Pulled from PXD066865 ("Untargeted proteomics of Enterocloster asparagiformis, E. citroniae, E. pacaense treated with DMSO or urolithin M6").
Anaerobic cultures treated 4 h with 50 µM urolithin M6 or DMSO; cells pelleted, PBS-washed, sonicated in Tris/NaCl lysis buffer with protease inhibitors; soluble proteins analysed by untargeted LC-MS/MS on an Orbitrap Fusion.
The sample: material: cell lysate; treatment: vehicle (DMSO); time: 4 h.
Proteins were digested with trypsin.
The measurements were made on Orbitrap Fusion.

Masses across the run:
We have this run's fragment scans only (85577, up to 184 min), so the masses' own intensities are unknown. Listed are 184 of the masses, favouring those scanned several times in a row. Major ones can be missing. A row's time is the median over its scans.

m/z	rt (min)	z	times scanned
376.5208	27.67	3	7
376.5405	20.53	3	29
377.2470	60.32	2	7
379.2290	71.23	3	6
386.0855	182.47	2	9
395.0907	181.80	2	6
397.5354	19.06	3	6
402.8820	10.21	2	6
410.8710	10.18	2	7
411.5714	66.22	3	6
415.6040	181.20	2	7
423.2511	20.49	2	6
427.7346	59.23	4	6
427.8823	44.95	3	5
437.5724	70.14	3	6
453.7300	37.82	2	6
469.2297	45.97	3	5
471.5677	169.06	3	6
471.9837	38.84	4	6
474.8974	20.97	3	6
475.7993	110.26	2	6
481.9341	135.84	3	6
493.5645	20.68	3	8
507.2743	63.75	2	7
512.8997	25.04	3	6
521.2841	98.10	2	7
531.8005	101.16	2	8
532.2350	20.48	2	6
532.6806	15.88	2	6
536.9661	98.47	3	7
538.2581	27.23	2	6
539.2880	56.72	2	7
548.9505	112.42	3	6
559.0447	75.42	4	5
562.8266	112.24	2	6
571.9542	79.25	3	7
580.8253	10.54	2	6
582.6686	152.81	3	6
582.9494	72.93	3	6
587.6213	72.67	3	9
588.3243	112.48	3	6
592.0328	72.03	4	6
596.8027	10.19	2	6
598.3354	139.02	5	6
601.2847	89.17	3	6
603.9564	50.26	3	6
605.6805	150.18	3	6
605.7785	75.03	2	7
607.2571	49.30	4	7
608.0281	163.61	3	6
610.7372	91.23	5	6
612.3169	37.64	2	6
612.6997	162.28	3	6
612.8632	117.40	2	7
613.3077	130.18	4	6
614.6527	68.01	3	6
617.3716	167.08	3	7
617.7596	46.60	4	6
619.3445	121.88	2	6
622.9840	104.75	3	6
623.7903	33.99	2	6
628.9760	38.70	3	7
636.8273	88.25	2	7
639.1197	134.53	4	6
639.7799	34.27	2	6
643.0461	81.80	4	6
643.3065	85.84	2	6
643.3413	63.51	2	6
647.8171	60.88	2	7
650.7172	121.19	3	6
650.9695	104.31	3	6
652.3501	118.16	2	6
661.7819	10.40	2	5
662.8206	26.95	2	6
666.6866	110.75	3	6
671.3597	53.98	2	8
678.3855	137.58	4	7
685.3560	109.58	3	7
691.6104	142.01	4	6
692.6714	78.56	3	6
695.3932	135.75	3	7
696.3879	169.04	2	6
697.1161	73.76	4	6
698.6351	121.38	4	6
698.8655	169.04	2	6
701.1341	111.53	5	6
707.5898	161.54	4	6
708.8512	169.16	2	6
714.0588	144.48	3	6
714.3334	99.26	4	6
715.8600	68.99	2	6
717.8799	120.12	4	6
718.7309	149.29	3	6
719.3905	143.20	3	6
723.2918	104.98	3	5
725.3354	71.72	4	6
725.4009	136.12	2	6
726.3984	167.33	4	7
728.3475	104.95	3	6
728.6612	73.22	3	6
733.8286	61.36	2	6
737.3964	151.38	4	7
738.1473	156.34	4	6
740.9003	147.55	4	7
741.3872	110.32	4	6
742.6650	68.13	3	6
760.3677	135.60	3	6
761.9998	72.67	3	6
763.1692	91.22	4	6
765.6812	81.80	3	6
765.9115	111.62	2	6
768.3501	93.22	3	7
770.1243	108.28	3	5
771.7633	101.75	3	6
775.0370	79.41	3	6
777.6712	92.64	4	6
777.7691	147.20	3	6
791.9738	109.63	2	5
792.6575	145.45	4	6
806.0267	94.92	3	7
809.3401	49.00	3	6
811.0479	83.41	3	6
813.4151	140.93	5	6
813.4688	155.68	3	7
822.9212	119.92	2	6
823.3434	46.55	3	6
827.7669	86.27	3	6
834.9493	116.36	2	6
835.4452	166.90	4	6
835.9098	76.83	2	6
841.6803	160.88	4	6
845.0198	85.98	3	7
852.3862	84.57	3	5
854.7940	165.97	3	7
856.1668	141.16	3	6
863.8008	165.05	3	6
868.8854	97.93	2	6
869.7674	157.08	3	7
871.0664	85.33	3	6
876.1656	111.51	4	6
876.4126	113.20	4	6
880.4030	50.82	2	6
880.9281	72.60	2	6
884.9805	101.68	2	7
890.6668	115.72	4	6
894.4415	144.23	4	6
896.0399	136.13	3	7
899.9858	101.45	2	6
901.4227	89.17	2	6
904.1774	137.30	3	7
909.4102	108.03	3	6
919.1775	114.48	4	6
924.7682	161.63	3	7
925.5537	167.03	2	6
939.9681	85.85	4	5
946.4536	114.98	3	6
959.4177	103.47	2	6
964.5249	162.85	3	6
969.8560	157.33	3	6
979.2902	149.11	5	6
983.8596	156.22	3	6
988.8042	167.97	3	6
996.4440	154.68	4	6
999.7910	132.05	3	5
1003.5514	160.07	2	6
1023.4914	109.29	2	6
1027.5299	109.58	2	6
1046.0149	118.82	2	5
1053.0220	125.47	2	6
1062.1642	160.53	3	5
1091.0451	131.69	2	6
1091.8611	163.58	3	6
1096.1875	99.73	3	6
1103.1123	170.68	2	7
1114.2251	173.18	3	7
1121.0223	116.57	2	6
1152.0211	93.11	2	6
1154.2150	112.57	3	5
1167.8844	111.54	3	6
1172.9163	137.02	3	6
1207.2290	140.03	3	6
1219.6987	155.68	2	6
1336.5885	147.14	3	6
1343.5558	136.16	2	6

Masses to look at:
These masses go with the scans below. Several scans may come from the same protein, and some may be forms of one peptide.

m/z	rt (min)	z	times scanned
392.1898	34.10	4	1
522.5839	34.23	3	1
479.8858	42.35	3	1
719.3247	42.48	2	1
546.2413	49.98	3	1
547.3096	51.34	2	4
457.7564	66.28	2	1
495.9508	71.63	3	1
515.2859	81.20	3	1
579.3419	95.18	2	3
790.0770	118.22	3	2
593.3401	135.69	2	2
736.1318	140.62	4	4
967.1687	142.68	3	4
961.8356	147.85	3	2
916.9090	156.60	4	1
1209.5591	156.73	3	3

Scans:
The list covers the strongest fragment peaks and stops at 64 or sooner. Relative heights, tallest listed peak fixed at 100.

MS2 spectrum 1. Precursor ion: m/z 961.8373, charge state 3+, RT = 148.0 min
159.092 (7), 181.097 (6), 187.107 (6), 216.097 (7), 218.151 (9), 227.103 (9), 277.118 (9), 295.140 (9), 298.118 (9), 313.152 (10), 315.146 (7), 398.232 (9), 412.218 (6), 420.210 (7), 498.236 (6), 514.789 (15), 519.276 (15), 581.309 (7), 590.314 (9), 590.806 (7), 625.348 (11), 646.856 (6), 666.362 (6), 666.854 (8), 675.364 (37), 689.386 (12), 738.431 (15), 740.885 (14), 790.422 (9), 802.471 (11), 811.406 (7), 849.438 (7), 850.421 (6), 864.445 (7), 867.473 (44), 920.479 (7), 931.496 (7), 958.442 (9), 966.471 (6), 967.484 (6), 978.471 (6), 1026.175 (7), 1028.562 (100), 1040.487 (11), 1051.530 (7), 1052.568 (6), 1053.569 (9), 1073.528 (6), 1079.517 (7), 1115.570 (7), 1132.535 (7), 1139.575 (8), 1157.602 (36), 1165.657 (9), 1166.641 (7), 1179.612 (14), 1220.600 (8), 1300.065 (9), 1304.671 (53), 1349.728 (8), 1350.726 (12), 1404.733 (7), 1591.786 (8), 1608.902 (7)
Best hit: FIHINIEPSQIGMVFEPELGIVSDAK
Confidence: near certain
Source protein: Glyoxylate carboligase (ABID13_002831, A0AA41K554, Enterocloster citroniae)
Identified fragments: [(218.151, "y2"), (420.210, "y4"), (519.276, "y5"), (689.386, "y7"), (802.471, "y8"), (931.496, "y9"), (1028.562, "y10"), (514.789, "y10++"), (1157.602, "y11"), (1304.671, "y12"), (1591.786, "y15"), (1073.528, "y20++"), (625.348, "b5"), (738.431, "b6"), (867.473, "b7"), (1179.612, "b10"), (590.314, "b10++"), (646.856, "b11++"), (1349.728, "b12"), (675.364, "b12++"), (740.885, "b13++"), (790.422, "b14++"), (1139.575, "y11-H2O"), (581.309, "b10-H2O++"), (666.362, "b12-H2O++"), (666.854, "b12-NH3++"), (187.107, "internal-VS"), (216.097, "internal-SQ"), (227.103, "internal-EP"), (277.118, "internal-FE"), (295.140, "internal-PSQ-H2O"), (313.152, "internal-PSQ"), (1350.726, "b12 isotope")]

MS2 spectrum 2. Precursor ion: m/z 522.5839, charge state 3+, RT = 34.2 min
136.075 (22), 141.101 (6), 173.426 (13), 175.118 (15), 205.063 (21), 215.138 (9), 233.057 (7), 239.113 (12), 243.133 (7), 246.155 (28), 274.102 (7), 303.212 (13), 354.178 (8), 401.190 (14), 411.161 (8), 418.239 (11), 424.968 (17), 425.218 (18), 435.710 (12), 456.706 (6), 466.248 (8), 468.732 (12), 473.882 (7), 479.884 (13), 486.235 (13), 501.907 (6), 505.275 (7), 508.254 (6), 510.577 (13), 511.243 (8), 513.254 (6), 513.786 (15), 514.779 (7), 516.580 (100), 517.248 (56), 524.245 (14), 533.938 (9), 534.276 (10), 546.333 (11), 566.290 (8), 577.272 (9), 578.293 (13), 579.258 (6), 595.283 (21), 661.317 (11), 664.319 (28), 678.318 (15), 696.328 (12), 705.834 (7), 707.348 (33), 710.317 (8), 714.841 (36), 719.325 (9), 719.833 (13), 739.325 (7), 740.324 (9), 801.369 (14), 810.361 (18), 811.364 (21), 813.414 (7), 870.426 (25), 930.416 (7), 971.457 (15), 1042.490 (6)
Best hit: HTGDLATYC[+58.0055]KDRK
Confidence: very likely
Source protein: Glyoxylate carboligase (ABID13_002831, A0AA41K554, Enterocloster citroniae)
Identified fragments: [(303.212, "y2"), (418.239, "y3"), (546.333, "y4"), (707.348, "y5"), (354.178, "y5++"), (435.710, "y6++"), (971.457, "y7"), (486.235, "y7++"), (1042.490, "y8"), (578.293, "y9++"), (664.319, "y11++"), (714.841, "y12++"), (239.113, "b2"), (411.161, "b4"), (524.245, "b5"), (595.283, "b6"), (696.328, "b7"), (710.317, "b12++"), (705.834, "y12-H2O++"), (577.272, "b6-H2O"), (678.318, "b7-H2O"), (516.580, "precursor-H2O+++"), (274.102, "internal-TGD"), (136.075, "immonium Y")]

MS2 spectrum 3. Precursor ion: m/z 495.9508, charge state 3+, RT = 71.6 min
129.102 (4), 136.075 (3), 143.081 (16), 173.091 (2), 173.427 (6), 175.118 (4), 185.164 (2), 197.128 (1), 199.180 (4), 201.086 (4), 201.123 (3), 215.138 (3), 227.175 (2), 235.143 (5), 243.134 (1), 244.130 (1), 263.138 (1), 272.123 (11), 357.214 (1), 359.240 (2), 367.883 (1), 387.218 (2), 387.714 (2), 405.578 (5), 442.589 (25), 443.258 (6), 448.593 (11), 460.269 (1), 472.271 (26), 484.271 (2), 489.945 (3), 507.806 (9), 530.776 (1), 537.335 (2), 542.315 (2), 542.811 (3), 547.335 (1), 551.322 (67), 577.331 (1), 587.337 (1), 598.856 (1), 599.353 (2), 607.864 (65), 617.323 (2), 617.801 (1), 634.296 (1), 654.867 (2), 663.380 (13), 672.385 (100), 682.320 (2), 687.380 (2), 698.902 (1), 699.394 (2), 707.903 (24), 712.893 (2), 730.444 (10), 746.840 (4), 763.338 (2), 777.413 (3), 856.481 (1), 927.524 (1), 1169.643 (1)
Best hit: AAEISKLREELAR
Confidence: near certain
Source protein: Glyoxylate carboligase (ABID13_002831, A0AA41K554, Enterocloster citroniae)
Identified fragments: [(175.118, "y1"), (359.240, "y3"), (617.323, "y5"), (387.218, "y6++"), (507.806, "y8++"), (551.322, "y9++"), (607.864, "y10++"), (405.578, "y10+++"), (672.385, "y11++"), (448.593, "y11+++"), (707.903, "y12++"), (472.271, "y12+++"), (143.081, "b2"), (272.123, "b3"), (357.214, "b7++"), (542.315, "y9-H2O++"), (542.811, "y9-NH3++"), (598.856, "y10-H2O++"), (599.353, "y10-NH3++"), (663.380, "y11-H2O++"), (698.902, "y12-H2O++"), (699.394, "y12-NH3++"), (244.130, "a3"), (489.945, "precursor-H2O+++"), (173.091, "internal-AE-CO"), (201.086, "internal-AE"), (201.123, "internal-IS"), (215.138, "internal-EI-CO"), (243.134, "internal-EI")]

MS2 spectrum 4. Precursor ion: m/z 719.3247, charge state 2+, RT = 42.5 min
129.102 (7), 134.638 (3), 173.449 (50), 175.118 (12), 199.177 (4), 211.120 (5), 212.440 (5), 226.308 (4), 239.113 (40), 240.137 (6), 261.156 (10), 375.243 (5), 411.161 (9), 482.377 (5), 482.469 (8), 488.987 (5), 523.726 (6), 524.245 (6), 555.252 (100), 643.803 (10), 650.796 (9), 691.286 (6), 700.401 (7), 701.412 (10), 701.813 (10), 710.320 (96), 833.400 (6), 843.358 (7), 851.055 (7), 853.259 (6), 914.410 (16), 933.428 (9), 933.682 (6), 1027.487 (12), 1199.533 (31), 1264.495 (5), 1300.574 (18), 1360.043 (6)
Compared with scan 2, this peptide measures about 128.10 Da lighter. Recurring here: that scan's b2, b4 and b5. Moved by the same mass, divided by the ion's charge: scan 2's y2 to 175.118 (y1 here), y7 to 843.358 (y6 here), y8 to 914.410 (y7 here), y12++ to 650.796 (y11++ here).
Best hit: HTGDLATYC[+58.0055]KDR
Confidence: very likely
Source protein: Glyoxylate carboligase (ABID13_002831, A0AA41K554, Enterocloster citroniae)
Identified fragments: [(175.118, "y1"), (843.358, "y6"), (914.410, "y7"), (1027.487, "y8"), (1199.533, "y10"), (1300.574, "y11"), (650.796, "y11++"), (239.113, "b2"), (411.161, "b4"), (524.245, "b5"), (211.120, "a2"), (710.320, "precursor-H2O++")]

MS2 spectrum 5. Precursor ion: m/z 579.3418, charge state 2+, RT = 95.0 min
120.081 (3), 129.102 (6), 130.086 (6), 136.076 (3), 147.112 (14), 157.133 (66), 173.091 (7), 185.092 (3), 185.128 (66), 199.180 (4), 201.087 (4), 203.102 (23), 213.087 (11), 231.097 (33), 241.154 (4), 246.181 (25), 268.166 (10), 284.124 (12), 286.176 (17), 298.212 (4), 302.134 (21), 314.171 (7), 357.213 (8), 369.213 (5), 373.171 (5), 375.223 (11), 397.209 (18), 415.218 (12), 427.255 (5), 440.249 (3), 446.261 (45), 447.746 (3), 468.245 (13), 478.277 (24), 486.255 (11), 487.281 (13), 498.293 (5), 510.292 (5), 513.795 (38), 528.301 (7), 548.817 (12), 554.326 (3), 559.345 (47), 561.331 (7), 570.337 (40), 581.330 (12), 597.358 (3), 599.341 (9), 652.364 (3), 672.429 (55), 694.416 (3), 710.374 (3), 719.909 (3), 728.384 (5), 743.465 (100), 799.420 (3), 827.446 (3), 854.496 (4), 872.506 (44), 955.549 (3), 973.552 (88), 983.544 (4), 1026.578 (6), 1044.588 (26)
Best hit: LATEALIAEVK
Confidence: near certain
Source protein: Glyoxylate carboligase (ABID13_002831, A0AA41K554, Enterocloster citroniae)
Identified fragments: [(147.112, "y1"), (246.181, "y2"), (375.223, "y3"), (446.261, "y4"), (559.345, "y5"), (672.429, "y6"), (743.465, "y7"), (872.506, "y8"), (973.552, "y9"), (487.281, "y9++"), (1044.588, "y10"), (185.128, "b2"), (286.176, "b3"), (415.218, "b4"), (486.255, "b5"), (599.341, "b6"), (129.102, "y1-H2O"), (130.086, "y1-NH3"), (357.213, "y3-H2O"), (854.496, "y8-H2O"), (955.549, "y9-H2O"), (478.277, "y9-H2O++"), (1026.578, "y10-H2O"), (513.795, "y10-H2O++"), (268.166, "b3-H2O"), (397.209, "b4-H2O"), (468.245, "b5-H2O"), (581.330, "b6-H2O"), (694.416, "b7-H2O"), (157.133, "a2"), (570.337, "precursor-H2O++"), (173.091, "internal-AT"), (201.087, "internal-EA"), (203.102, "internal-TE-CO"), (213.087, "internal-TE-H2O"), (231.097, "internal-TE"), (284.124, "internal-ATE-H2O"), (298.212, "internal-ALI"), (302.134, "internal-ATE"), (314.171, "internal-EAL"), (373.171, "internal-ATEA"), (427.255, "internal-EALI")]

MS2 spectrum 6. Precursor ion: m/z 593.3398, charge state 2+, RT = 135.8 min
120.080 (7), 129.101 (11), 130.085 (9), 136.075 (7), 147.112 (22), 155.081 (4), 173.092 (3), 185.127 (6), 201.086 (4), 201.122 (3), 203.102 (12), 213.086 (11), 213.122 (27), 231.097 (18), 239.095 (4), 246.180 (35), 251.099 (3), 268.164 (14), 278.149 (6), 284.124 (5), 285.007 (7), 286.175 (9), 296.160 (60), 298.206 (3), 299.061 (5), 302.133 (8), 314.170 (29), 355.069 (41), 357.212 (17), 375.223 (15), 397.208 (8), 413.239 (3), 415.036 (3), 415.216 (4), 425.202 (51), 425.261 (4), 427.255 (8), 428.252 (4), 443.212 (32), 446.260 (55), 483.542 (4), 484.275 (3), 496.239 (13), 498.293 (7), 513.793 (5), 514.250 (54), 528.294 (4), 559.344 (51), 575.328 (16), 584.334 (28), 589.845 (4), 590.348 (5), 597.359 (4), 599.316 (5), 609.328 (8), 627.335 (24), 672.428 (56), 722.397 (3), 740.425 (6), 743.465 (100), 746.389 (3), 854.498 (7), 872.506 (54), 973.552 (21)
Compared with scan 5, the neutral mass is about 28.00 Da heavier. Shared peaks include that scan's y2, y3, y4, y5, y6, y7, y8 and y9. Moved by the same mass: scan 5's b2 to 213.122, b3 to 314.170, b4 to 443.212, b5 to 514.250, b6 to 627.335.
Best hit: [+27.9949]-LATEALIAEVK
Confidence: very likely
Source protein: Glyoxylate carboligase (ABID13_002831, A0AA41K554, Enterocloster citroniae)
Identified fragments: [(147.112, "y1"), (246.180, "y2"), (375.223, "y3"), (446.260, "y4"), (559.344, "y5"), (672.428, "y6"), (743.465, "y7"), (872.506, "y8"), (973.552, "y9"), (213.122, "b2"), (314.170, "b3"), (443.212, "b4"), (514.250, "b5"), (627.335, "b6"), (129.101, "y1-H2O"), (130.085, "y1-NH3"), (357.212, "y3-H2O"), (428.252, "y4-H2O"), (854.498, "y8-H2O"), (513.793, "y10-H2O++"), (296.160, "b3-H2O"), (425.202, "b4-H2O"), (496.239, "b5-H2O"), (609.328, "b6-H2O"), (185.127, "a2"), (286.175, "a3"), (415.216, "a4"), (584.334, "precursor-H2O++"), (155.081, "internal-AT-H2O"), (173.092, "internal-AT"), (201.086, "internal-EA"), (203.102, "internal-TE-CO"), (213.086, "internal-TE-H2O"), (231.097, "internal-TE"), (284.124, "internal-ATE-H2O"), (302.133, "internal-ATE"), (413.239, "internal-IAEV"), (427.255, "internal-EALI")]

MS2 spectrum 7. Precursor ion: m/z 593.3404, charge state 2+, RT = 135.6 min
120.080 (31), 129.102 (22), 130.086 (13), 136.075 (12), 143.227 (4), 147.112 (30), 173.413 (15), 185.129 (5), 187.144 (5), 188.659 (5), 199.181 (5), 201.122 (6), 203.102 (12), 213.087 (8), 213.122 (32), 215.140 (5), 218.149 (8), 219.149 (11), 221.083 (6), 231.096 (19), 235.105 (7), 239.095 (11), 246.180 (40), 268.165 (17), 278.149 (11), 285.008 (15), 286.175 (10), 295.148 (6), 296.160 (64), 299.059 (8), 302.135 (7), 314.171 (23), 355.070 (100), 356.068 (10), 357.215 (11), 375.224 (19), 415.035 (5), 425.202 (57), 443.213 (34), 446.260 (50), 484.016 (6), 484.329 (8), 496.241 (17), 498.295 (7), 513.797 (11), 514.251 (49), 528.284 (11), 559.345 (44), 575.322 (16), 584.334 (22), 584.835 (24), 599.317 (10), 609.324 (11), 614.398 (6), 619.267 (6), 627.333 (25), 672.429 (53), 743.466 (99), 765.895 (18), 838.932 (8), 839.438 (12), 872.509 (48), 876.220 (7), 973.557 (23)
Same precursor as scan 6 and at about the same time. The peaks in common include scan 6's y2, y3, y4, y5, y6, y7, y8 and y9.
Best hit: [+27.9949]-LATEALIAEVK
Confidence: very likely
Source protein: Glyoxylate carboligase (ABID13_002831, A0AA41K554, Enterocloster citroniae)
Identified fragments: [(147.112, "y1"), (246.180, "y2"), (375.224, "y3"), (446.260, "y4"), (559.345, "y5"), (672.429, "y6"), (743.466, "y7"), (872.509, "y8"), (973.557, "y9"), (213.122, "b2"), (314.171, "b3"), (443.213, "b4"), (514.251, "b5"), (627.333, "b6"), (129.102, "y1-H2O"), (130.086, "y1-NH3"), (357.215, "y3-H2O"), (513.797, "y10-H2O++"), (296.160, "b3-H2O"), (425.202, "b4-H2O"), (496.241, "b5-H2O"), (609.324, "b6-H2O"), (185.129, "a2"), (286.175, "a3"), (584.334, "precursor-H2O++"), (203.102, "internal-TE-CO"), (213.087, "internal-TE-H2O"), (231.096, "internal-TE"), (302.135, "internal-ATE"), (584.835, "precursor-H2O++ isotope")]

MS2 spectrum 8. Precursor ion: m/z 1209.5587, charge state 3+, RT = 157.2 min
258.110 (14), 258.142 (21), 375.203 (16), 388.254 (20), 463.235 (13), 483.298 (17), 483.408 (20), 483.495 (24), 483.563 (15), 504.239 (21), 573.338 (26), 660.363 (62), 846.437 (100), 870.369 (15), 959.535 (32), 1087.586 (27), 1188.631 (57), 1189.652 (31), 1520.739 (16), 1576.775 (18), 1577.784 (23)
Best hit: VFQEVNEAFDDETYYTVGC[+58.0055]GITQIWSGQLQK
Confidence: very likely
Source protein: Glyoxylate carboligase (ABID13_002831, A0AA41K554, Enterocloster citroniae)
Identified fragments: [(388.254, "y3"), (573.338, "y5"), (660.363, "y6"), (846.437, "y7"), (959.535, "y8"), (1087.586, "y9"), (1188.631, "y10"), (1576.775, "y14"), (375.203, "b3"), (504.239, "b4"), (258.142, "y2-NH3"), (258.110, "internal-QE"), (1577.784, "y14 isotope")]

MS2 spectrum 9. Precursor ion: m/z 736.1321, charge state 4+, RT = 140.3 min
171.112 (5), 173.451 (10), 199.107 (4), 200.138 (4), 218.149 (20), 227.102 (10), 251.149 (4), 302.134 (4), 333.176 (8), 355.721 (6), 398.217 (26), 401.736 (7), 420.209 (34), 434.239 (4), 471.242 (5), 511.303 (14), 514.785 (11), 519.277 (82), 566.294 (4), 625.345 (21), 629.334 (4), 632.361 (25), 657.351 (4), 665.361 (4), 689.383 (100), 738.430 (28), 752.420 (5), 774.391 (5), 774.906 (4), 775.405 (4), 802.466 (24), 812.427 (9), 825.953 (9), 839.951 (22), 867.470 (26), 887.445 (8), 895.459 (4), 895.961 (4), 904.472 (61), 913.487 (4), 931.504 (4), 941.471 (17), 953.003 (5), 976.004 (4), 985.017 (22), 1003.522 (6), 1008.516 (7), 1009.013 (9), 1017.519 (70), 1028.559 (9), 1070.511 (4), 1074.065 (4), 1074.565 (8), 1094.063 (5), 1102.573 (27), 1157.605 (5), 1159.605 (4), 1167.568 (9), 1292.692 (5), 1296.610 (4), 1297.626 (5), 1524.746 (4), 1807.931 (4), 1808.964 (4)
Best hit: no peptide assigned

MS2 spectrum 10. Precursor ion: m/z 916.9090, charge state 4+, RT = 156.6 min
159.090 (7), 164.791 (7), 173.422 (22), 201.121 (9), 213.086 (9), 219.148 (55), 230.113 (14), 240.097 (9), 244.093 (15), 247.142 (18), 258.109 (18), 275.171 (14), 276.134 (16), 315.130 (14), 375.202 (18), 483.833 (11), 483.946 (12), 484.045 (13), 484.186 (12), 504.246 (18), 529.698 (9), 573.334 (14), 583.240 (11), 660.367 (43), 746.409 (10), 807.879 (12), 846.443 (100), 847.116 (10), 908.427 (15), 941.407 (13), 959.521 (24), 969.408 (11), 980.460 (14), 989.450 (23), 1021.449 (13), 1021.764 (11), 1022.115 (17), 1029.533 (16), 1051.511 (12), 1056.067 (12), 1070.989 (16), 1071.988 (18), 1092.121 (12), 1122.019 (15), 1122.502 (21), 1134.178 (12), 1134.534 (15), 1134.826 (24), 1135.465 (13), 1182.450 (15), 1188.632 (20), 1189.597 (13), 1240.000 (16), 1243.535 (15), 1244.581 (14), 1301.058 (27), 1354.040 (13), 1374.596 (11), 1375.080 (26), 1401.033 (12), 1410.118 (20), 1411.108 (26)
Best hit: not identified

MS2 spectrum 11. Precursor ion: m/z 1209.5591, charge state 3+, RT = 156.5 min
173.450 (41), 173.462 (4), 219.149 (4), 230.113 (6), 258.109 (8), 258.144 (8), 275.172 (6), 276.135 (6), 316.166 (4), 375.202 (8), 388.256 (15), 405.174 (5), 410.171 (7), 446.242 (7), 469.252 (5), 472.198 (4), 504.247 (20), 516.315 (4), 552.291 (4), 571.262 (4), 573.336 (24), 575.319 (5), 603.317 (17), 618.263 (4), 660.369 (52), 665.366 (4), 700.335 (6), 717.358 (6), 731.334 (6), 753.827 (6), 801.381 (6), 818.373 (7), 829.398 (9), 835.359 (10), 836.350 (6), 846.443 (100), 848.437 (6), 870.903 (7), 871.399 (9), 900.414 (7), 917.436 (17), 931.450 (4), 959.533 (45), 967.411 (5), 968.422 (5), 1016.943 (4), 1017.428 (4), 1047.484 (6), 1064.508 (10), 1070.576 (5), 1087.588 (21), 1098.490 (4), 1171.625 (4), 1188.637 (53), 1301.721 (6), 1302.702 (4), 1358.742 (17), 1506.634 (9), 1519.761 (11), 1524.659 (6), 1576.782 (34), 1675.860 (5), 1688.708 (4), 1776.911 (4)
Same precursor as scan 8. Shared peaks include scan 8's y3, y5, y6, y7, y8, y9, y10 and y14.
Best hit: VFQEVNEAFDDETYYTVGC[+58.0055]GITQIWSGQLQK
Confidence: very likely
Source protein: Glyoxylate carboligase (ABID13_002831, A0AA41K554, Enterocloster citroniae)
Identified fragments: [(275.172, "y2"), (388.256, "y3"), (516.315, "y4"), (573.336, "y5"), (660.369, "y6"), (846.443, "y7"), (959.533, "y8"), (1087.588, "y9"), (1188.637, "y10"), (1301.721, "y11"), (1358.742, "y12"), (1519.761, "y13"), (1576.782, "y14"), (1675.860, "y15"), (1776.911, "y16"), (375.202, "b3"), (504.247, "b4"), (603.317, "b5"), (717.358, "b6"), (917.436, "b8"), (1064.508, "b9"), (1524.659, "b13"), (258.144, "y2-NH3"), (1070.576, "y9-NH3"), (1171.625, "y10-NH3"), (700.335, "b6-NH3"), (900.414, "b8-NH3"), (1047.484, "b9-NH3"), (1506.634, "b13-H2O"), (219.149, "a2"), (575.319, "a5"), (230.113, "internal-TQ"), (258.109, "internal-QE"), (276.135, "internal-FQ")]

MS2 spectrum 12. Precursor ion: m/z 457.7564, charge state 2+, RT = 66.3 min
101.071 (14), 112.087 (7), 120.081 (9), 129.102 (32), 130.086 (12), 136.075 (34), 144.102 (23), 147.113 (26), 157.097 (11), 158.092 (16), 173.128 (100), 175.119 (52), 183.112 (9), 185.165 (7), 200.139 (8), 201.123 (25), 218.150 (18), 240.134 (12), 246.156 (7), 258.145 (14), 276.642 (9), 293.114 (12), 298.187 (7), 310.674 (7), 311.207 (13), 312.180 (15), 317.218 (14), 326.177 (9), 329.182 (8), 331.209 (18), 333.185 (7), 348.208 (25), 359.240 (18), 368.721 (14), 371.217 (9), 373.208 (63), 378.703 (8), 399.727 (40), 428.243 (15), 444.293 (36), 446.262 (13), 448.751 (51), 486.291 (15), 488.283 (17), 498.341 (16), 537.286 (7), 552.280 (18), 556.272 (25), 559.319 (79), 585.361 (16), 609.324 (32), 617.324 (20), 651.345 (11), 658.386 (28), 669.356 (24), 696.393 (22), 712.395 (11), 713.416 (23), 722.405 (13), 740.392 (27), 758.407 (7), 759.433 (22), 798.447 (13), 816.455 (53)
Against scan 3, the neutral mass is about 571.33 Da lighter. Recurring here: scan 3's y1, y3 and y5.
Best hit: [+27.9949]-LREELAR
Confidence: likely
Source protein: Glyoxylate carboligase (ABID13_002831, A0AA41K554, Enterocloster citroniae), if the peptide is right
Identified fragments: [(175.119, "y1"), (246.156, "y2"), (359.240, "y3"), (488.283, "y4"), (617.324, "y5"), (298.187, "b2"), (556.272, "b4"), (669.356, "b5"), (740.392, "b6"), (158.092, "y1-NH3"), (378.703, "y6-NH3++"), (651.345, "b5-H2O"), (326.177, "b5-H2O++"), (712.395, "a6"), (448.751, "precursor-H2O++"), (112.087, "immonium R-NH3")]

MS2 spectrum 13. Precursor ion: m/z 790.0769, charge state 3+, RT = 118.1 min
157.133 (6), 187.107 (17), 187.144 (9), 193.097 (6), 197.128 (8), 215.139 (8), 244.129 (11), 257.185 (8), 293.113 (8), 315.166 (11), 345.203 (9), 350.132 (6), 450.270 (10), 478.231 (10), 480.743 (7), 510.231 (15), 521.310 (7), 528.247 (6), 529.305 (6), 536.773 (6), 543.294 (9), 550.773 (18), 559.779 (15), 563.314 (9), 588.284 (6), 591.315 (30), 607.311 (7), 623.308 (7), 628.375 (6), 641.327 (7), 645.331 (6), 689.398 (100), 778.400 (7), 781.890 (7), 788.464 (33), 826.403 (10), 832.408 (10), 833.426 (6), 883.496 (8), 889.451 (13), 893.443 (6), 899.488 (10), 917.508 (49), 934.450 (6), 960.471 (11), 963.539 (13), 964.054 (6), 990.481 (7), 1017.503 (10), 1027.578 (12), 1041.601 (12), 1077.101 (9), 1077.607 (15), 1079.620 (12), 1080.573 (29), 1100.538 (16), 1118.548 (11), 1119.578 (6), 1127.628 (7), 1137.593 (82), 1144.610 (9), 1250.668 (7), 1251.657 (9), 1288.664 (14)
Best hit: AGK[+58.0055]YLPSGGAGTLGYEVPAAFGVK
Confidence: likely
Source protein: Glyoxylate carboligase (ABID13_002831, A0AA41K554, Enterocloster citroniae), if the peptide is right
Identified fragments: [(450.270, "y4"), (521.310, "y5"), (689.398, "y7"), (345.203, "y7++"), (788.464, "y8"), (917.508, "y9"), (1080.573, "y10"), (1137.593, "y11"), (1250.668, "y12"), (315.166, "b3"), (478.231, "b4"), (591.315, "b5"), (832.408, "b8"), (889.451, "b9"), (960.471, "b10"), (480.743, "b10++"), (1017.503, "b11"), (1118.548, "b12"), (559.779, "b12++"), (1288.664, "b14"), (899.488, "y9-H2O"), (1119.578, "y11-H2O"), (1100.538, "b12-H2O"), (550.773, "b12-H2O++"), (607.311, "b13-H2O++"), (781.890, "b16-H2O++"), (187.144, "internal-TL-CO"), (197.128, "internal-VP"), (215.139, "internal-TL"), (244.129, "internal-GK[+58.0055]"), (293.113, "internal-YE"), (350.132, "internal-GYE"), (543.294, "internal-PAAFGV")]

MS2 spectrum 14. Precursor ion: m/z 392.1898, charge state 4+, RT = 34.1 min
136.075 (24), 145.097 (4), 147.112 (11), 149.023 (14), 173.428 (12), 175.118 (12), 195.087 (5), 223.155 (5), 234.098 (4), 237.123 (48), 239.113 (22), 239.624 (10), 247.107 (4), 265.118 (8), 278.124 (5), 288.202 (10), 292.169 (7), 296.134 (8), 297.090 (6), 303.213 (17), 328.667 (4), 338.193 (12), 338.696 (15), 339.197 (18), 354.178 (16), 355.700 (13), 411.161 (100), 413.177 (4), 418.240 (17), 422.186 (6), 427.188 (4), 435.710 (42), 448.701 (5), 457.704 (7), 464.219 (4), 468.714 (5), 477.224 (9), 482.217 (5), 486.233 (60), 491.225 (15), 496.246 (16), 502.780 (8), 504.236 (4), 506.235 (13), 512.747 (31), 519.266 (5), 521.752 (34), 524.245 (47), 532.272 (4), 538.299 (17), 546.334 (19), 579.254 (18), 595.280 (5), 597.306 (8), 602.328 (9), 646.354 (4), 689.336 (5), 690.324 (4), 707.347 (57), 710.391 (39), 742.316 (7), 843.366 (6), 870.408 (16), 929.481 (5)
Same neutral mass as scan 2, in a different charge state and at about the same time. Shared peaks include that scan's b6, y2, y3, y4, y5, y5++, y6++ and y7++.
Best hit: HTGDLATYC[+58.0055]KDRK
Confidence: very likely
Source protein: Glyoxylate carboligase (ABID13_002831, A0AA41K554, Enterocloster citroniae)
Identified fragments: [(147.112, "y1"), (303.213, "y2"), (418.240, "y3"), (546.334, "y4"), (707.347, "y5"), (354.178, "y5++"), (870.408, "y6"), (435.710, "y6++"), (486.233, "y7++"), (521.752, "y8++"), (239.113, "b2"), (296.134, "b3"), (411.161, "b4"), (524.245, "b5"), (595.280, "b6"), (689.336, "y5-H2O"), (690.324, "y5-NH3"), (477.224, "y7-H2O++"), (512.747, "y8-H2O++"), (278.124, "b3-H2O"), (506.235, "b5-H2O"), (496.246, "a5"), (237.123, "internal-TY-CO"), (247.107, "internal-TY-H2O"), (265.118, "internal-TY"), (136.075, "immonium Y")]

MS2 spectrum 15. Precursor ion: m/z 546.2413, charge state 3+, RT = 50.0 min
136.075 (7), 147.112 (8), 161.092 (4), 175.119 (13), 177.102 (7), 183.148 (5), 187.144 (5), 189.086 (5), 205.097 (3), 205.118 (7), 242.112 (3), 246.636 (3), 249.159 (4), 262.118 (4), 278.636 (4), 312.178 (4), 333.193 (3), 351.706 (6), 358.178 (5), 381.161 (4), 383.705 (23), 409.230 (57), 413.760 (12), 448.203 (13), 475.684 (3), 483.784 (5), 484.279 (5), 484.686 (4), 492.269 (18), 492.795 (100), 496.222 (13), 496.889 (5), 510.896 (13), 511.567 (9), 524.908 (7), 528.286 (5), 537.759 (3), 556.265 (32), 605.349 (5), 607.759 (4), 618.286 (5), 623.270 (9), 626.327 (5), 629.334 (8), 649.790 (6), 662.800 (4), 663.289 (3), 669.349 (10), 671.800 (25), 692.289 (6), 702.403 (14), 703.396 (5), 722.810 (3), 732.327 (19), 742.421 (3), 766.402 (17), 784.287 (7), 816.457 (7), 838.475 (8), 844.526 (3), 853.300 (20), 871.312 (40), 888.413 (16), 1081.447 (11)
Best hit: KTDYDC[+58.0055]SPIM[+15.9949]PHR
Confidence: very likely
Source protein: Glyoxylate carboligase (ABID13_002831, A0AA41K554, Enterocloster citroniae)
Identified fragments: [(175.119, "y1"), (312.178, "y2"), (409.230, "y3"), (205.118, "y3++"), (556.265, "y4"), (278.636, "y4++"), (669.349, "y5"), (766.402, "y6"), (383.705, "y6++"), (623.270, "b5"), (784.287, "b6"), (871.312, "b7"), (484.686, "b8++"), (1081.447, "b9"), (492.269, "y4-CH4SO"), (246.636, "y4-CH4SO++"), (605.349, "y5-CH4SO"), (702.403, "y6-CH4SO"), (351.706, "y6-CH4SO++"), (853.300, "b7-H2O"), (475.684, "b8-H2O++"), (524.908, "precursor-CH4SO+++"), (358.178, "internal-PIM[+15.9949]"), (136.075, "immonium Y")]
Probably mixed in: GFGVNNEEAR/2 at m/z 546.76, with b2 205.097, b3 262.118, y5 618.286, y6 732.327, y8 888.413

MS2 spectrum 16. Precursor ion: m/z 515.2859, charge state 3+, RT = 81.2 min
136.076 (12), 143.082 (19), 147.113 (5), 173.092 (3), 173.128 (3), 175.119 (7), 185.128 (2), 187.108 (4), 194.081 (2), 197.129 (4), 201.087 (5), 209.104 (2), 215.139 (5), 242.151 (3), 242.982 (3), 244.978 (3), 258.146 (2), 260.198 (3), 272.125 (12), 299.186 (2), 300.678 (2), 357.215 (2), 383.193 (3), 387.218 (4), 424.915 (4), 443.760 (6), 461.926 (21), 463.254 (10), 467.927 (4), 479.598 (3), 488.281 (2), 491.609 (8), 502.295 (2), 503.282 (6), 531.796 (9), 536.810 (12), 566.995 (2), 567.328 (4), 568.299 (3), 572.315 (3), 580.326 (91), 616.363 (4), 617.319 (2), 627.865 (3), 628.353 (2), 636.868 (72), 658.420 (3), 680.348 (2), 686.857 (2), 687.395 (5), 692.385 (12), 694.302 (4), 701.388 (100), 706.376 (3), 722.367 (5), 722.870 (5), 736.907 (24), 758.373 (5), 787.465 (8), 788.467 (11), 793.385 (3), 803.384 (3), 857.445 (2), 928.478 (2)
Relative to scan 3, the neutral mass is about 58.01 Da heavier. The peaks in common include scan 3's b2, b3, y1, y5 and y6++. Shifted by that mass, divided by the ion's charge: that scan's y8++ to 536.810, y9++ to 580.326, y10++ to 636.868, y10+++ to 424.915, y11++ to 701.388.
Best hit: AAEISK[+58.0055]LREELAR
Confidence: likely
Source protein: Glyoxylate carboligase (ABID13_002831, A0AA41K554, Enterocloster citroniae), if the peptide is right
Identified fragments: [(175.119, "y1"), (488.281, "y4"), (617.319, "y5"), (387.218, "y6++"), (443.760, "y7++"), (536.810, "y8++"), (580.326, "y9++"), (636.868, "y10++"), (424.915, "y10+++"), (701.388, "y11++"), (467.927, "y11+++"), (736.907, "y12++"), (491.609, "y12+++"), (143.082, "b2"), (272.125, "b3"), (627.865, "y10-H2O++"), (628.353, "y10-NH3++"), (692.385, "y11-H2O++"), (173.092, "internal-AE-CO"), (185.128, "internal-LA"), (201.087, "internal-AE")]

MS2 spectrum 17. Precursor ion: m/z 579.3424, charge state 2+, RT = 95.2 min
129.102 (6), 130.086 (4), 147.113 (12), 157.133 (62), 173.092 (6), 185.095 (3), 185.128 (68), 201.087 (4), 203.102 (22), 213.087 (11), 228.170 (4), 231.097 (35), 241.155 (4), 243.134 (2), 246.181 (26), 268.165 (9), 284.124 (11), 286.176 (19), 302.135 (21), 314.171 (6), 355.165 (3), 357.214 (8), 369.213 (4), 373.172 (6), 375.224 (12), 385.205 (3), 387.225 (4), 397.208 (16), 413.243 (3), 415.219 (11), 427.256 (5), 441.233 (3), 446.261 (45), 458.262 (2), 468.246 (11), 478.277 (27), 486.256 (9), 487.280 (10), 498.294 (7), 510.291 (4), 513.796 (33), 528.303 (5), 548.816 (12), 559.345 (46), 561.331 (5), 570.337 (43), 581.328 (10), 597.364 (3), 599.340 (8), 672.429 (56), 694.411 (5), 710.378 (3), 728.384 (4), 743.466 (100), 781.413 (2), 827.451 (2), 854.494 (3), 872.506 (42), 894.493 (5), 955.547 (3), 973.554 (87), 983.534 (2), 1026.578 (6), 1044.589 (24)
The same precursor as scan 5 and at about the same time. The peaks in common include scan 5's y4, y5, y6, y7, y8, y9, y9++ and y10.
Best hit: LATEALIAEVK
Confidence: near certain
Source protein: Glyoxylate carboligase (ABID13_002831, A0AA41K554, Enterocloster citroniae)
Identified fragments: [(147.113, "y1"), (246.181, "y2"), (375.224, "y3"), (446.261, "y4"), (559.345, "y5"), (672.429, "y6"), (743.466, "y7"), (872.506, "y8"), (973.554, "y9"), (487.280, "y9++"), (1044.589, "y10"), (185.128, "b2"), (286.176, "b3"), (415.219, "b4"), (486.256, "b5"), (599.340, "b6"), (129.102, "y1-H2O"), (130.086, "y1-NH3"), (228.170, "y2-H2O"), (357.214, "y3-H2O"), (854.494, "y8-H2O"), (955.547, "y9-H2O"), (478.277, "y9-H2O++"), (1026.578, "y10-H2O"), (513.796, "y10-H2O++"), (268.165, "b3-H2O"), (397.208, "b4-H2O"), (468.246, "b5-H2O"), (581.328, "b6-H2O"), (694.411, "b7-H2O"), (894.493, "b9-H2O"), (157.133, "a2"), (387.225, "a4"), (458.262, "a5"), (570.337, "precursor-H2O++"), (173.092, "internal-AT"), (201.087, "internal-EA"), (203.102, "internal-TE-CO"), (213.087, "internal-TE-H2O"), (231.097, "internal-TE"), (284.124, "internal-ATE-H2O"), (302.135, "internal-ATE"), (314.171, "internal-EAL"), (373.172, "internal-ATEA"), (427.256, "internal-EALI")]

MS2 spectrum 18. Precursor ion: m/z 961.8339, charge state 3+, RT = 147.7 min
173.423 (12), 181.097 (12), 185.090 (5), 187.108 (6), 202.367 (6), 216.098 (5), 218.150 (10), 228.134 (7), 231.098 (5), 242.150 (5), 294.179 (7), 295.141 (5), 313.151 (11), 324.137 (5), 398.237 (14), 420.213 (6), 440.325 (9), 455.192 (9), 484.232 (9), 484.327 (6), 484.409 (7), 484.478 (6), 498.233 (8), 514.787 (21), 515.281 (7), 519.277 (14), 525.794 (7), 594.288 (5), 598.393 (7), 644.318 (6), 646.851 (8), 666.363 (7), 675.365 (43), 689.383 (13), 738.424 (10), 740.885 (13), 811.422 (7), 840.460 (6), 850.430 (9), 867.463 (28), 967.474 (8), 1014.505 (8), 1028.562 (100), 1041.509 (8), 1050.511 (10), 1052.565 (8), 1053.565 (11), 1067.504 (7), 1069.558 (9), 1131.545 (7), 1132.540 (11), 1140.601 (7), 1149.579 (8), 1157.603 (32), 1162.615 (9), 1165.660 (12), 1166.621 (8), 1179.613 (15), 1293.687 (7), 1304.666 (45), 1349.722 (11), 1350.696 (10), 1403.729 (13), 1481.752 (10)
Same precursor as scan 1 and at about the same time. The peaks in common include that scan's y2, y4, y5, y7, y10, y10++, y11 and y12.
Best hit: FIHINIEPSQIGMVFEPELGIVSDAK
Confidence: near certain
Source protein: Glyoxylate carboligase (ABID13_002831, A0AA41K554, Enterocloster citroniae)
Identified fragments: [(218.150, "y2"), (420.213, "y4"), (519.277, "y5"), (689.383, "y7"), (1028.562, "y10"), (514.787, "y10++"), (1157.603, "y11"), (1304.666, "y12"), (1403.729, "y13"), (738.424, "b6"), (867.463, "b7"), (1179.613, "b10"), (646.851, "b11++"), (1349.722, "b12"), (675.365, "b12++"), (740.885, "b13++"), (1041.509, "b18++"), (644.318, "y12-NH3++"), (850.430, "b7-NH3"), (666.363, "b12-H2O++"), (185.090, "internal-PS"), (187.108, "internal-VS"), (216.098, "internal-SQ"), (228.134, "internal-IN"), (242.150, "internal-QI"), (295.141, "internal-PSQ-H2O"), (313.151, "internal-PSQ")]

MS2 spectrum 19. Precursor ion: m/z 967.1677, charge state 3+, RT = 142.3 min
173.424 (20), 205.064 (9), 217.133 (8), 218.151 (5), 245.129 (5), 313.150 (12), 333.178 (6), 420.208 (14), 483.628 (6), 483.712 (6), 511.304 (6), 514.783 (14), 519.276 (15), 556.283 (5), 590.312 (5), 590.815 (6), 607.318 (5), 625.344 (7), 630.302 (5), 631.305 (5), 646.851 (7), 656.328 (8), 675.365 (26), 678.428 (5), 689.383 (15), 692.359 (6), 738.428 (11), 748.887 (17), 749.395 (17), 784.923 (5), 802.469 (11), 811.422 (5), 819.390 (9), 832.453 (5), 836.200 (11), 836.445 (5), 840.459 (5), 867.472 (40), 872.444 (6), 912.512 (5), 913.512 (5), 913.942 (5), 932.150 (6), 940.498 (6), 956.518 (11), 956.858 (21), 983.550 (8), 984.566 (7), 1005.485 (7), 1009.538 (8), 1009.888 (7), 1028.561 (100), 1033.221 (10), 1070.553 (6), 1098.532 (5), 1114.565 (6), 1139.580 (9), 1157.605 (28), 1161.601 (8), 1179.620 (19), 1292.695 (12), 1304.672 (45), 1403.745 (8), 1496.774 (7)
Compared with scan 1, this peptide measures about 15.99 Da heavier. Recurring here: scan 1's y4, y5, y7, y8, y10, y10++, y11 and y12. Moved by the same mass, divided by the ion's charge: scan 1's b13++ to 748.887.
Best hit: FIHINIEPSQIGM[+15.9949]VFEPELGIVSDAK
Confidence: near certain
Source protein: Glyoxylate carboligase (ABID13_002831, A0AA41K554, Enterocloster citroniae)
Identified fragments: [(218.151, "y2"), (333.178, "y3"), (420.208, "y4"), (519.276, "y5"), (689.383, "y7"), (802.469, "y8"), (1028.561, "y10"), (514.783, "y10++"), (1157.605, "y11"), (1304.672, "y12"), (1403.745, "y13"), (511.304, "b4"), (625.344, "b5"), (738.428, "b6"), (867.472, "b7"), (1179.620, "b10"), (590.312, "b10++"), (1292.695, "b11"), (646.851, "b11++"), (675.365, "b12++"), (1496.774, "b13"), (748.887, "b13++"), (913.512, "y9-H2O"), (1139.580, "y11-H2O"), (1161.601, "b10-H2O"), (205.064, "internal-GM[+15.9949]"), (313.150, "internal-PSQ"), (590.815, "b10++ isotope"), (749.395, "b13++ isotope")]

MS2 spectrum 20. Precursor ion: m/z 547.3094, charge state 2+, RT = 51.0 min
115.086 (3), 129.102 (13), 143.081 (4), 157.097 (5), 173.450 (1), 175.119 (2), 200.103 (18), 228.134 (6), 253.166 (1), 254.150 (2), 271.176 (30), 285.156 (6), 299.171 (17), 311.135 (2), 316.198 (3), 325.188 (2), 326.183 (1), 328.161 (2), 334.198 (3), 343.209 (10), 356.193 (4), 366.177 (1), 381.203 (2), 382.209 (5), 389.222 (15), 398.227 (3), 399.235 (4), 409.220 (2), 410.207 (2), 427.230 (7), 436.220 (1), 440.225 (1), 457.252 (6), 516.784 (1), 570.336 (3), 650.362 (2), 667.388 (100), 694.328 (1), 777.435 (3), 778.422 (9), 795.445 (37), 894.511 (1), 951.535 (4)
Best hit: AAGVQPINPAR
Confidence: near certain
Source protein: Glyoxylate carboligase (ABID13_002831, A0AA41K554, Enterocloster citroniae)
Identified fragments: [(175.119, "y1"), (343.209, "y3"), (457.252, "y4"), (570.336, "y5"), (667.388, "y6"), (334.198, "y6++"), (795.445, "y7"), (398.227, "y7++"), (894.511, "y8"), (951.535, "y9"), (143.081, "b2"), (200.103, "b3"), (299.171, "b4"), (427.230, "b5"), (326.183, "y3-NH3"), (440.225, "y4-NH3"), (650.362, "y6-NH3"), (778.422, "y7-NH3"), (409.220, "b5-H2O"), (410.207, "b5-NH3"), (115.086, "a2"), (271.176, "a4"), (399.235, "a5"), (129.102, "internal-GV-CO"), (157.097, "internal-GV"), (228.134, "internal-VQ"), (285.156, "internal-GVQ"), (325.188, "internal-VQP"), (356.193, "internal-AGVQ"), (382.209, "internal-GVQP")]

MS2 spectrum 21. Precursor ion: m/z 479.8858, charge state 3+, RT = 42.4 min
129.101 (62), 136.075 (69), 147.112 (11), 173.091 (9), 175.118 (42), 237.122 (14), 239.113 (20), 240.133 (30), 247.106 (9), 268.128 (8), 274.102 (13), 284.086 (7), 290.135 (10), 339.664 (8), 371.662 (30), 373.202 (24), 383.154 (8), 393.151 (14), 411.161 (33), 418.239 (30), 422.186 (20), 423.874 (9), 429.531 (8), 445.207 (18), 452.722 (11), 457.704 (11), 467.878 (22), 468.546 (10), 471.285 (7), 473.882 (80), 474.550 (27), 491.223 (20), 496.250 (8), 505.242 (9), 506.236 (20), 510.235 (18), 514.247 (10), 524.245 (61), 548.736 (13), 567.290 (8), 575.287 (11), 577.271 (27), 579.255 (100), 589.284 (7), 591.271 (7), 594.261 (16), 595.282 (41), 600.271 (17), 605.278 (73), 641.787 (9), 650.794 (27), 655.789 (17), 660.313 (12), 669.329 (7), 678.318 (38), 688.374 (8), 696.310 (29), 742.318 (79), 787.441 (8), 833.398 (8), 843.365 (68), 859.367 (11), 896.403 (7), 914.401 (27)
Same neutral mass as scan 4, at another charge and at about the same time. Recurring here: that scan's b2, b4, b5, y1, y6, y7 and y11++.
Best hit: HTGDLATYC[+58.0055]KDR
Confidence: very likely
Source protein: Glyoxylate carboligase (ABID13_002831, A0AA41K554, Enterocloster citroniae)
Identified fragments: [(175.118, "y1"), (418.239, "y3"), (579.255, "y4"), (742.318, "y5"), (371.662, "y5++"), (843.365, "y6"), (422.186, "y6++"), (914.401, "y7"), (457.704, "y7++"), (514.247, "y8++"), (600.271, "y10++"), (650.794, "y11++"), (239.113, "b2"), (411.161, "b4"), (524.245, "b5"), (595.282, "b6"), (505.242, "y8-H2O++"), (591.271, "y10-H2O++"), (641.787, "y11-H2O++"), (393.151, "b4-H2O"), (506.236, "b5-H2O"), (577.271, "b6-H2O"), (678.318, "b7-H2O"), (339.664, "b7-H2O++"), (496.250, "a5"), (567.290, "a6"), (473.882, "precursor-H2O+++"), (173.091, "internal-AT"), (274.102, "internal-TGD"), (136.075, "immonium Y")]

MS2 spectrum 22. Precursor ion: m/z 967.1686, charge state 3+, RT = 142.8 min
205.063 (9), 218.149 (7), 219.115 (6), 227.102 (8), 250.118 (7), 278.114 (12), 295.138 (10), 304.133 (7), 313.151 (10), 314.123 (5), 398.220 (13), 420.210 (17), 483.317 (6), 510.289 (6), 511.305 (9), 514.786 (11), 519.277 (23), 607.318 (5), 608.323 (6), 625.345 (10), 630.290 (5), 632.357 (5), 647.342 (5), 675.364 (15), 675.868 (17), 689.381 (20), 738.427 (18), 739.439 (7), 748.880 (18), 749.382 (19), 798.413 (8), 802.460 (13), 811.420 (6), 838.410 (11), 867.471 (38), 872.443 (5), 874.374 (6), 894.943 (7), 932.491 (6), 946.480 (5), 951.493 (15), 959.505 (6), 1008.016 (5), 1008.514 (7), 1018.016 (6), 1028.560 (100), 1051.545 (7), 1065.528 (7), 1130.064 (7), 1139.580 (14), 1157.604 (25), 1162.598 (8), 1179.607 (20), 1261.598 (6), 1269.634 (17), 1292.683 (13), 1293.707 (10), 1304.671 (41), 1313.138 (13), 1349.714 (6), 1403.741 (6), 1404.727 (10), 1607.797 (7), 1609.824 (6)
Same precursor as scan 19. The peaks in common include that scan's y5, y7, y8, y10, y10++, y11, y12 and y13.
Best hit: FIHINIEPSQIGM[+15.9949]VFEPELGIVSDAK
Confidence: near certain
Source protein: Glyoxylate carboligase (ABID13_002831, A0AA41K554, Enterocloster citroniae)
Identified fragments: [(218.149, "y2"), (420.210, "y4"), (519.277, "y5"), (632.357, "y6"), (689.381, "y7"), (802.460, "y8"), (1028.560, "y10"), (514.786, "y10++"), (1157.604, "y11"), (1304.671, "y12"), (1403.741, "y13"), (1607.797, "y15"), (398.220, "b3"), (511.305, "b4"), (625.345, "b5"), (738.427, "b6"), (867.471, "b7"), (1051.545, "b9"), (1179.607, "b10"), (1292.683, "b11"), (1349.714, "b12"), (675.364, "b12++"), (748.880, "b13++"), (798.413, "b14++"), (1139.580, "y11-H2O"), (1008.016, "y19-H2O++"), (608.323, "b5-NH3"), (1162.598, "b10-NH3"), (205.063, "internal-GM[+15.9949]"), (227.102, "internal-EP"), (295.138, "internal-PSQ-H2O"), (304.133, "internal-GM[+15.9949]V"), (313.151, "internal-PSQ"), (510.289, "internal-PELGI"), (630.290, "internal-PSQIGM[+15.9949]"), (675.868, "b12++ isotope"), (749.382, "b13++ isotope"), (1008.514, "y19-H2O++ isotope")]

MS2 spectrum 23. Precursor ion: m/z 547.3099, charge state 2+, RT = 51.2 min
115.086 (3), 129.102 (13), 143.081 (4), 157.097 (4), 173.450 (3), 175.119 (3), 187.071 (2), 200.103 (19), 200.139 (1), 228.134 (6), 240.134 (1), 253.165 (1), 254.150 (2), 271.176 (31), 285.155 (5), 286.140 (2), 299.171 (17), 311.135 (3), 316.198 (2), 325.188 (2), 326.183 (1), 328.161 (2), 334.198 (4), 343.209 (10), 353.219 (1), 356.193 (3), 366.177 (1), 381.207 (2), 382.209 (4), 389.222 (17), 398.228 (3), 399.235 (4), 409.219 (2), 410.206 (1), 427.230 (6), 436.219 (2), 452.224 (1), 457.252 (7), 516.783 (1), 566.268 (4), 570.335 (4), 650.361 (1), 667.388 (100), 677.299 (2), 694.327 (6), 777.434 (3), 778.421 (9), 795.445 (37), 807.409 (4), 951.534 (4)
Same precursor as scan 20 and at about the same time. Recurring here: scan 20's y3, y4, y5, y6, y6++, y7, y7++ and y9.
Best hit: AAGVQPINPAR
Confidence: near certain
Source protein: Glyoxylate carboligase (ABID13_002831, A0AA41K554, Enterocloster citroniae)
Identified fragments: [(175.119, "y1"), (343.209, "y3"), (457.252, "y4"), (570.335, "y5"), (667.388, "y6"), (334.198, "y6++"), (795.445, "y7"), (398.228, "y7++"), (951.534, "y9"), (143.081, "b2"), (200.103, "b3"), (299.171, "b4"), (427.230, "b5"), (326.183, "y3-NH3"), (650.361, "y6-NH3"), (778.421, "y7-NH3"), (409.219, "b5-H2O"), (410.206, "b5-NH3"), (115.086, "a2"), (271.176, "a4"), (399.235, "a5"), (129.102, "internal-GV-CO"), (157.097, "internal-GV"), (200.139, "internal-VQ-CO"), (228.134, "internal-VQ"), (285.155, "internal-GVQ"), (325.188, "internal-VQP"), (356.193, "internal-AGVQ"), (382.209, "internal-GVQP")]

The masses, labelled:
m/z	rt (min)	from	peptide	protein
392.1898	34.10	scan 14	HTGDLATYC[+58.0055]KDRK	Glyoxylate carboligase (A0AA41K554)
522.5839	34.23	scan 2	HTGDLATYC[+58.0055]KDRK	Glyoxylate carboligase (A0AA41K554)
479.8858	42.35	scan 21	HTGDLATYC[+58.0055]KDR	Glyoxylate carboligase (A0AA41K554)
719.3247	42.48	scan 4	HTGDLATYC[+58.0055]KDR	Glyoxylate carboligase (A0AA41K554)
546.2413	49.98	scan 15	KTDYDC[+58.0055]SPIM[+15.9949]PHR	Glyoxylate carboligase (A0AA41K554)
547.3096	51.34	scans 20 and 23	AAGVQPINPAR	Glyoxylate carboligase (A0AA41K554)
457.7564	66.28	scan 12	[+27.9949]-LREELAR (uncertain)	Glyoxylate carboligase (A0AA41K554), if the peptide is right
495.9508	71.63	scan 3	AAEISKLREELAR	Glyoxylate carboligase (A0AA41K554)
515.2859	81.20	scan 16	AAEISK[+58.0055]LREELAR (uncertain)	Glyoxylate carboligase (A0AA41K554), if the peptide is right
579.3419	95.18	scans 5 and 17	LATEALIAEVK	Glyoxylate carboligase (A0AA41K554)
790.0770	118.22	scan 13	AGK[+58.0055]YLPSGGAGTLGYEVPAAFGVK (uncertain)	Glyoxylate carboligase (A0AA41K554), if the peptide is right
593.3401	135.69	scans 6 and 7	[+27.9949]-LATEALIAEVK	Glyoxylate carboligase (A0AA41K554)
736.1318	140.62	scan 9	not assigned	-
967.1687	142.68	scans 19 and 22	FIHINIEPSQIGM[+15.9949]VFEPELGIVSDAK	Glyoxylate carboligase (A0AA41K554)
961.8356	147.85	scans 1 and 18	FIHINIEPSQIGMVFEPELGIVSDAK	Glyoxylate carboligase (A0AA41K554)
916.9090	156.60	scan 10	not assigned	-
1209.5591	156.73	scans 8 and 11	VFQEVNEAFDDETYYTVGC[+58.0055]GITQIWSGQLQK	Glyoxylate carboligase (A0AA41K554)

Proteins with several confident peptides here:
- Scans 1, 2, 3, 4, 5, 6, 7, 8, 11, 14, 15, 17, 18, 19, 20, 21, 22 and 23: 8 peptides of Glyoxylate carboligase (ABID13_002831, A0AA41K554, Enterocloster citroniae). These scans cover residues 282-399 of its 564 residues. Scans 12, 13 and 16 may belong here too.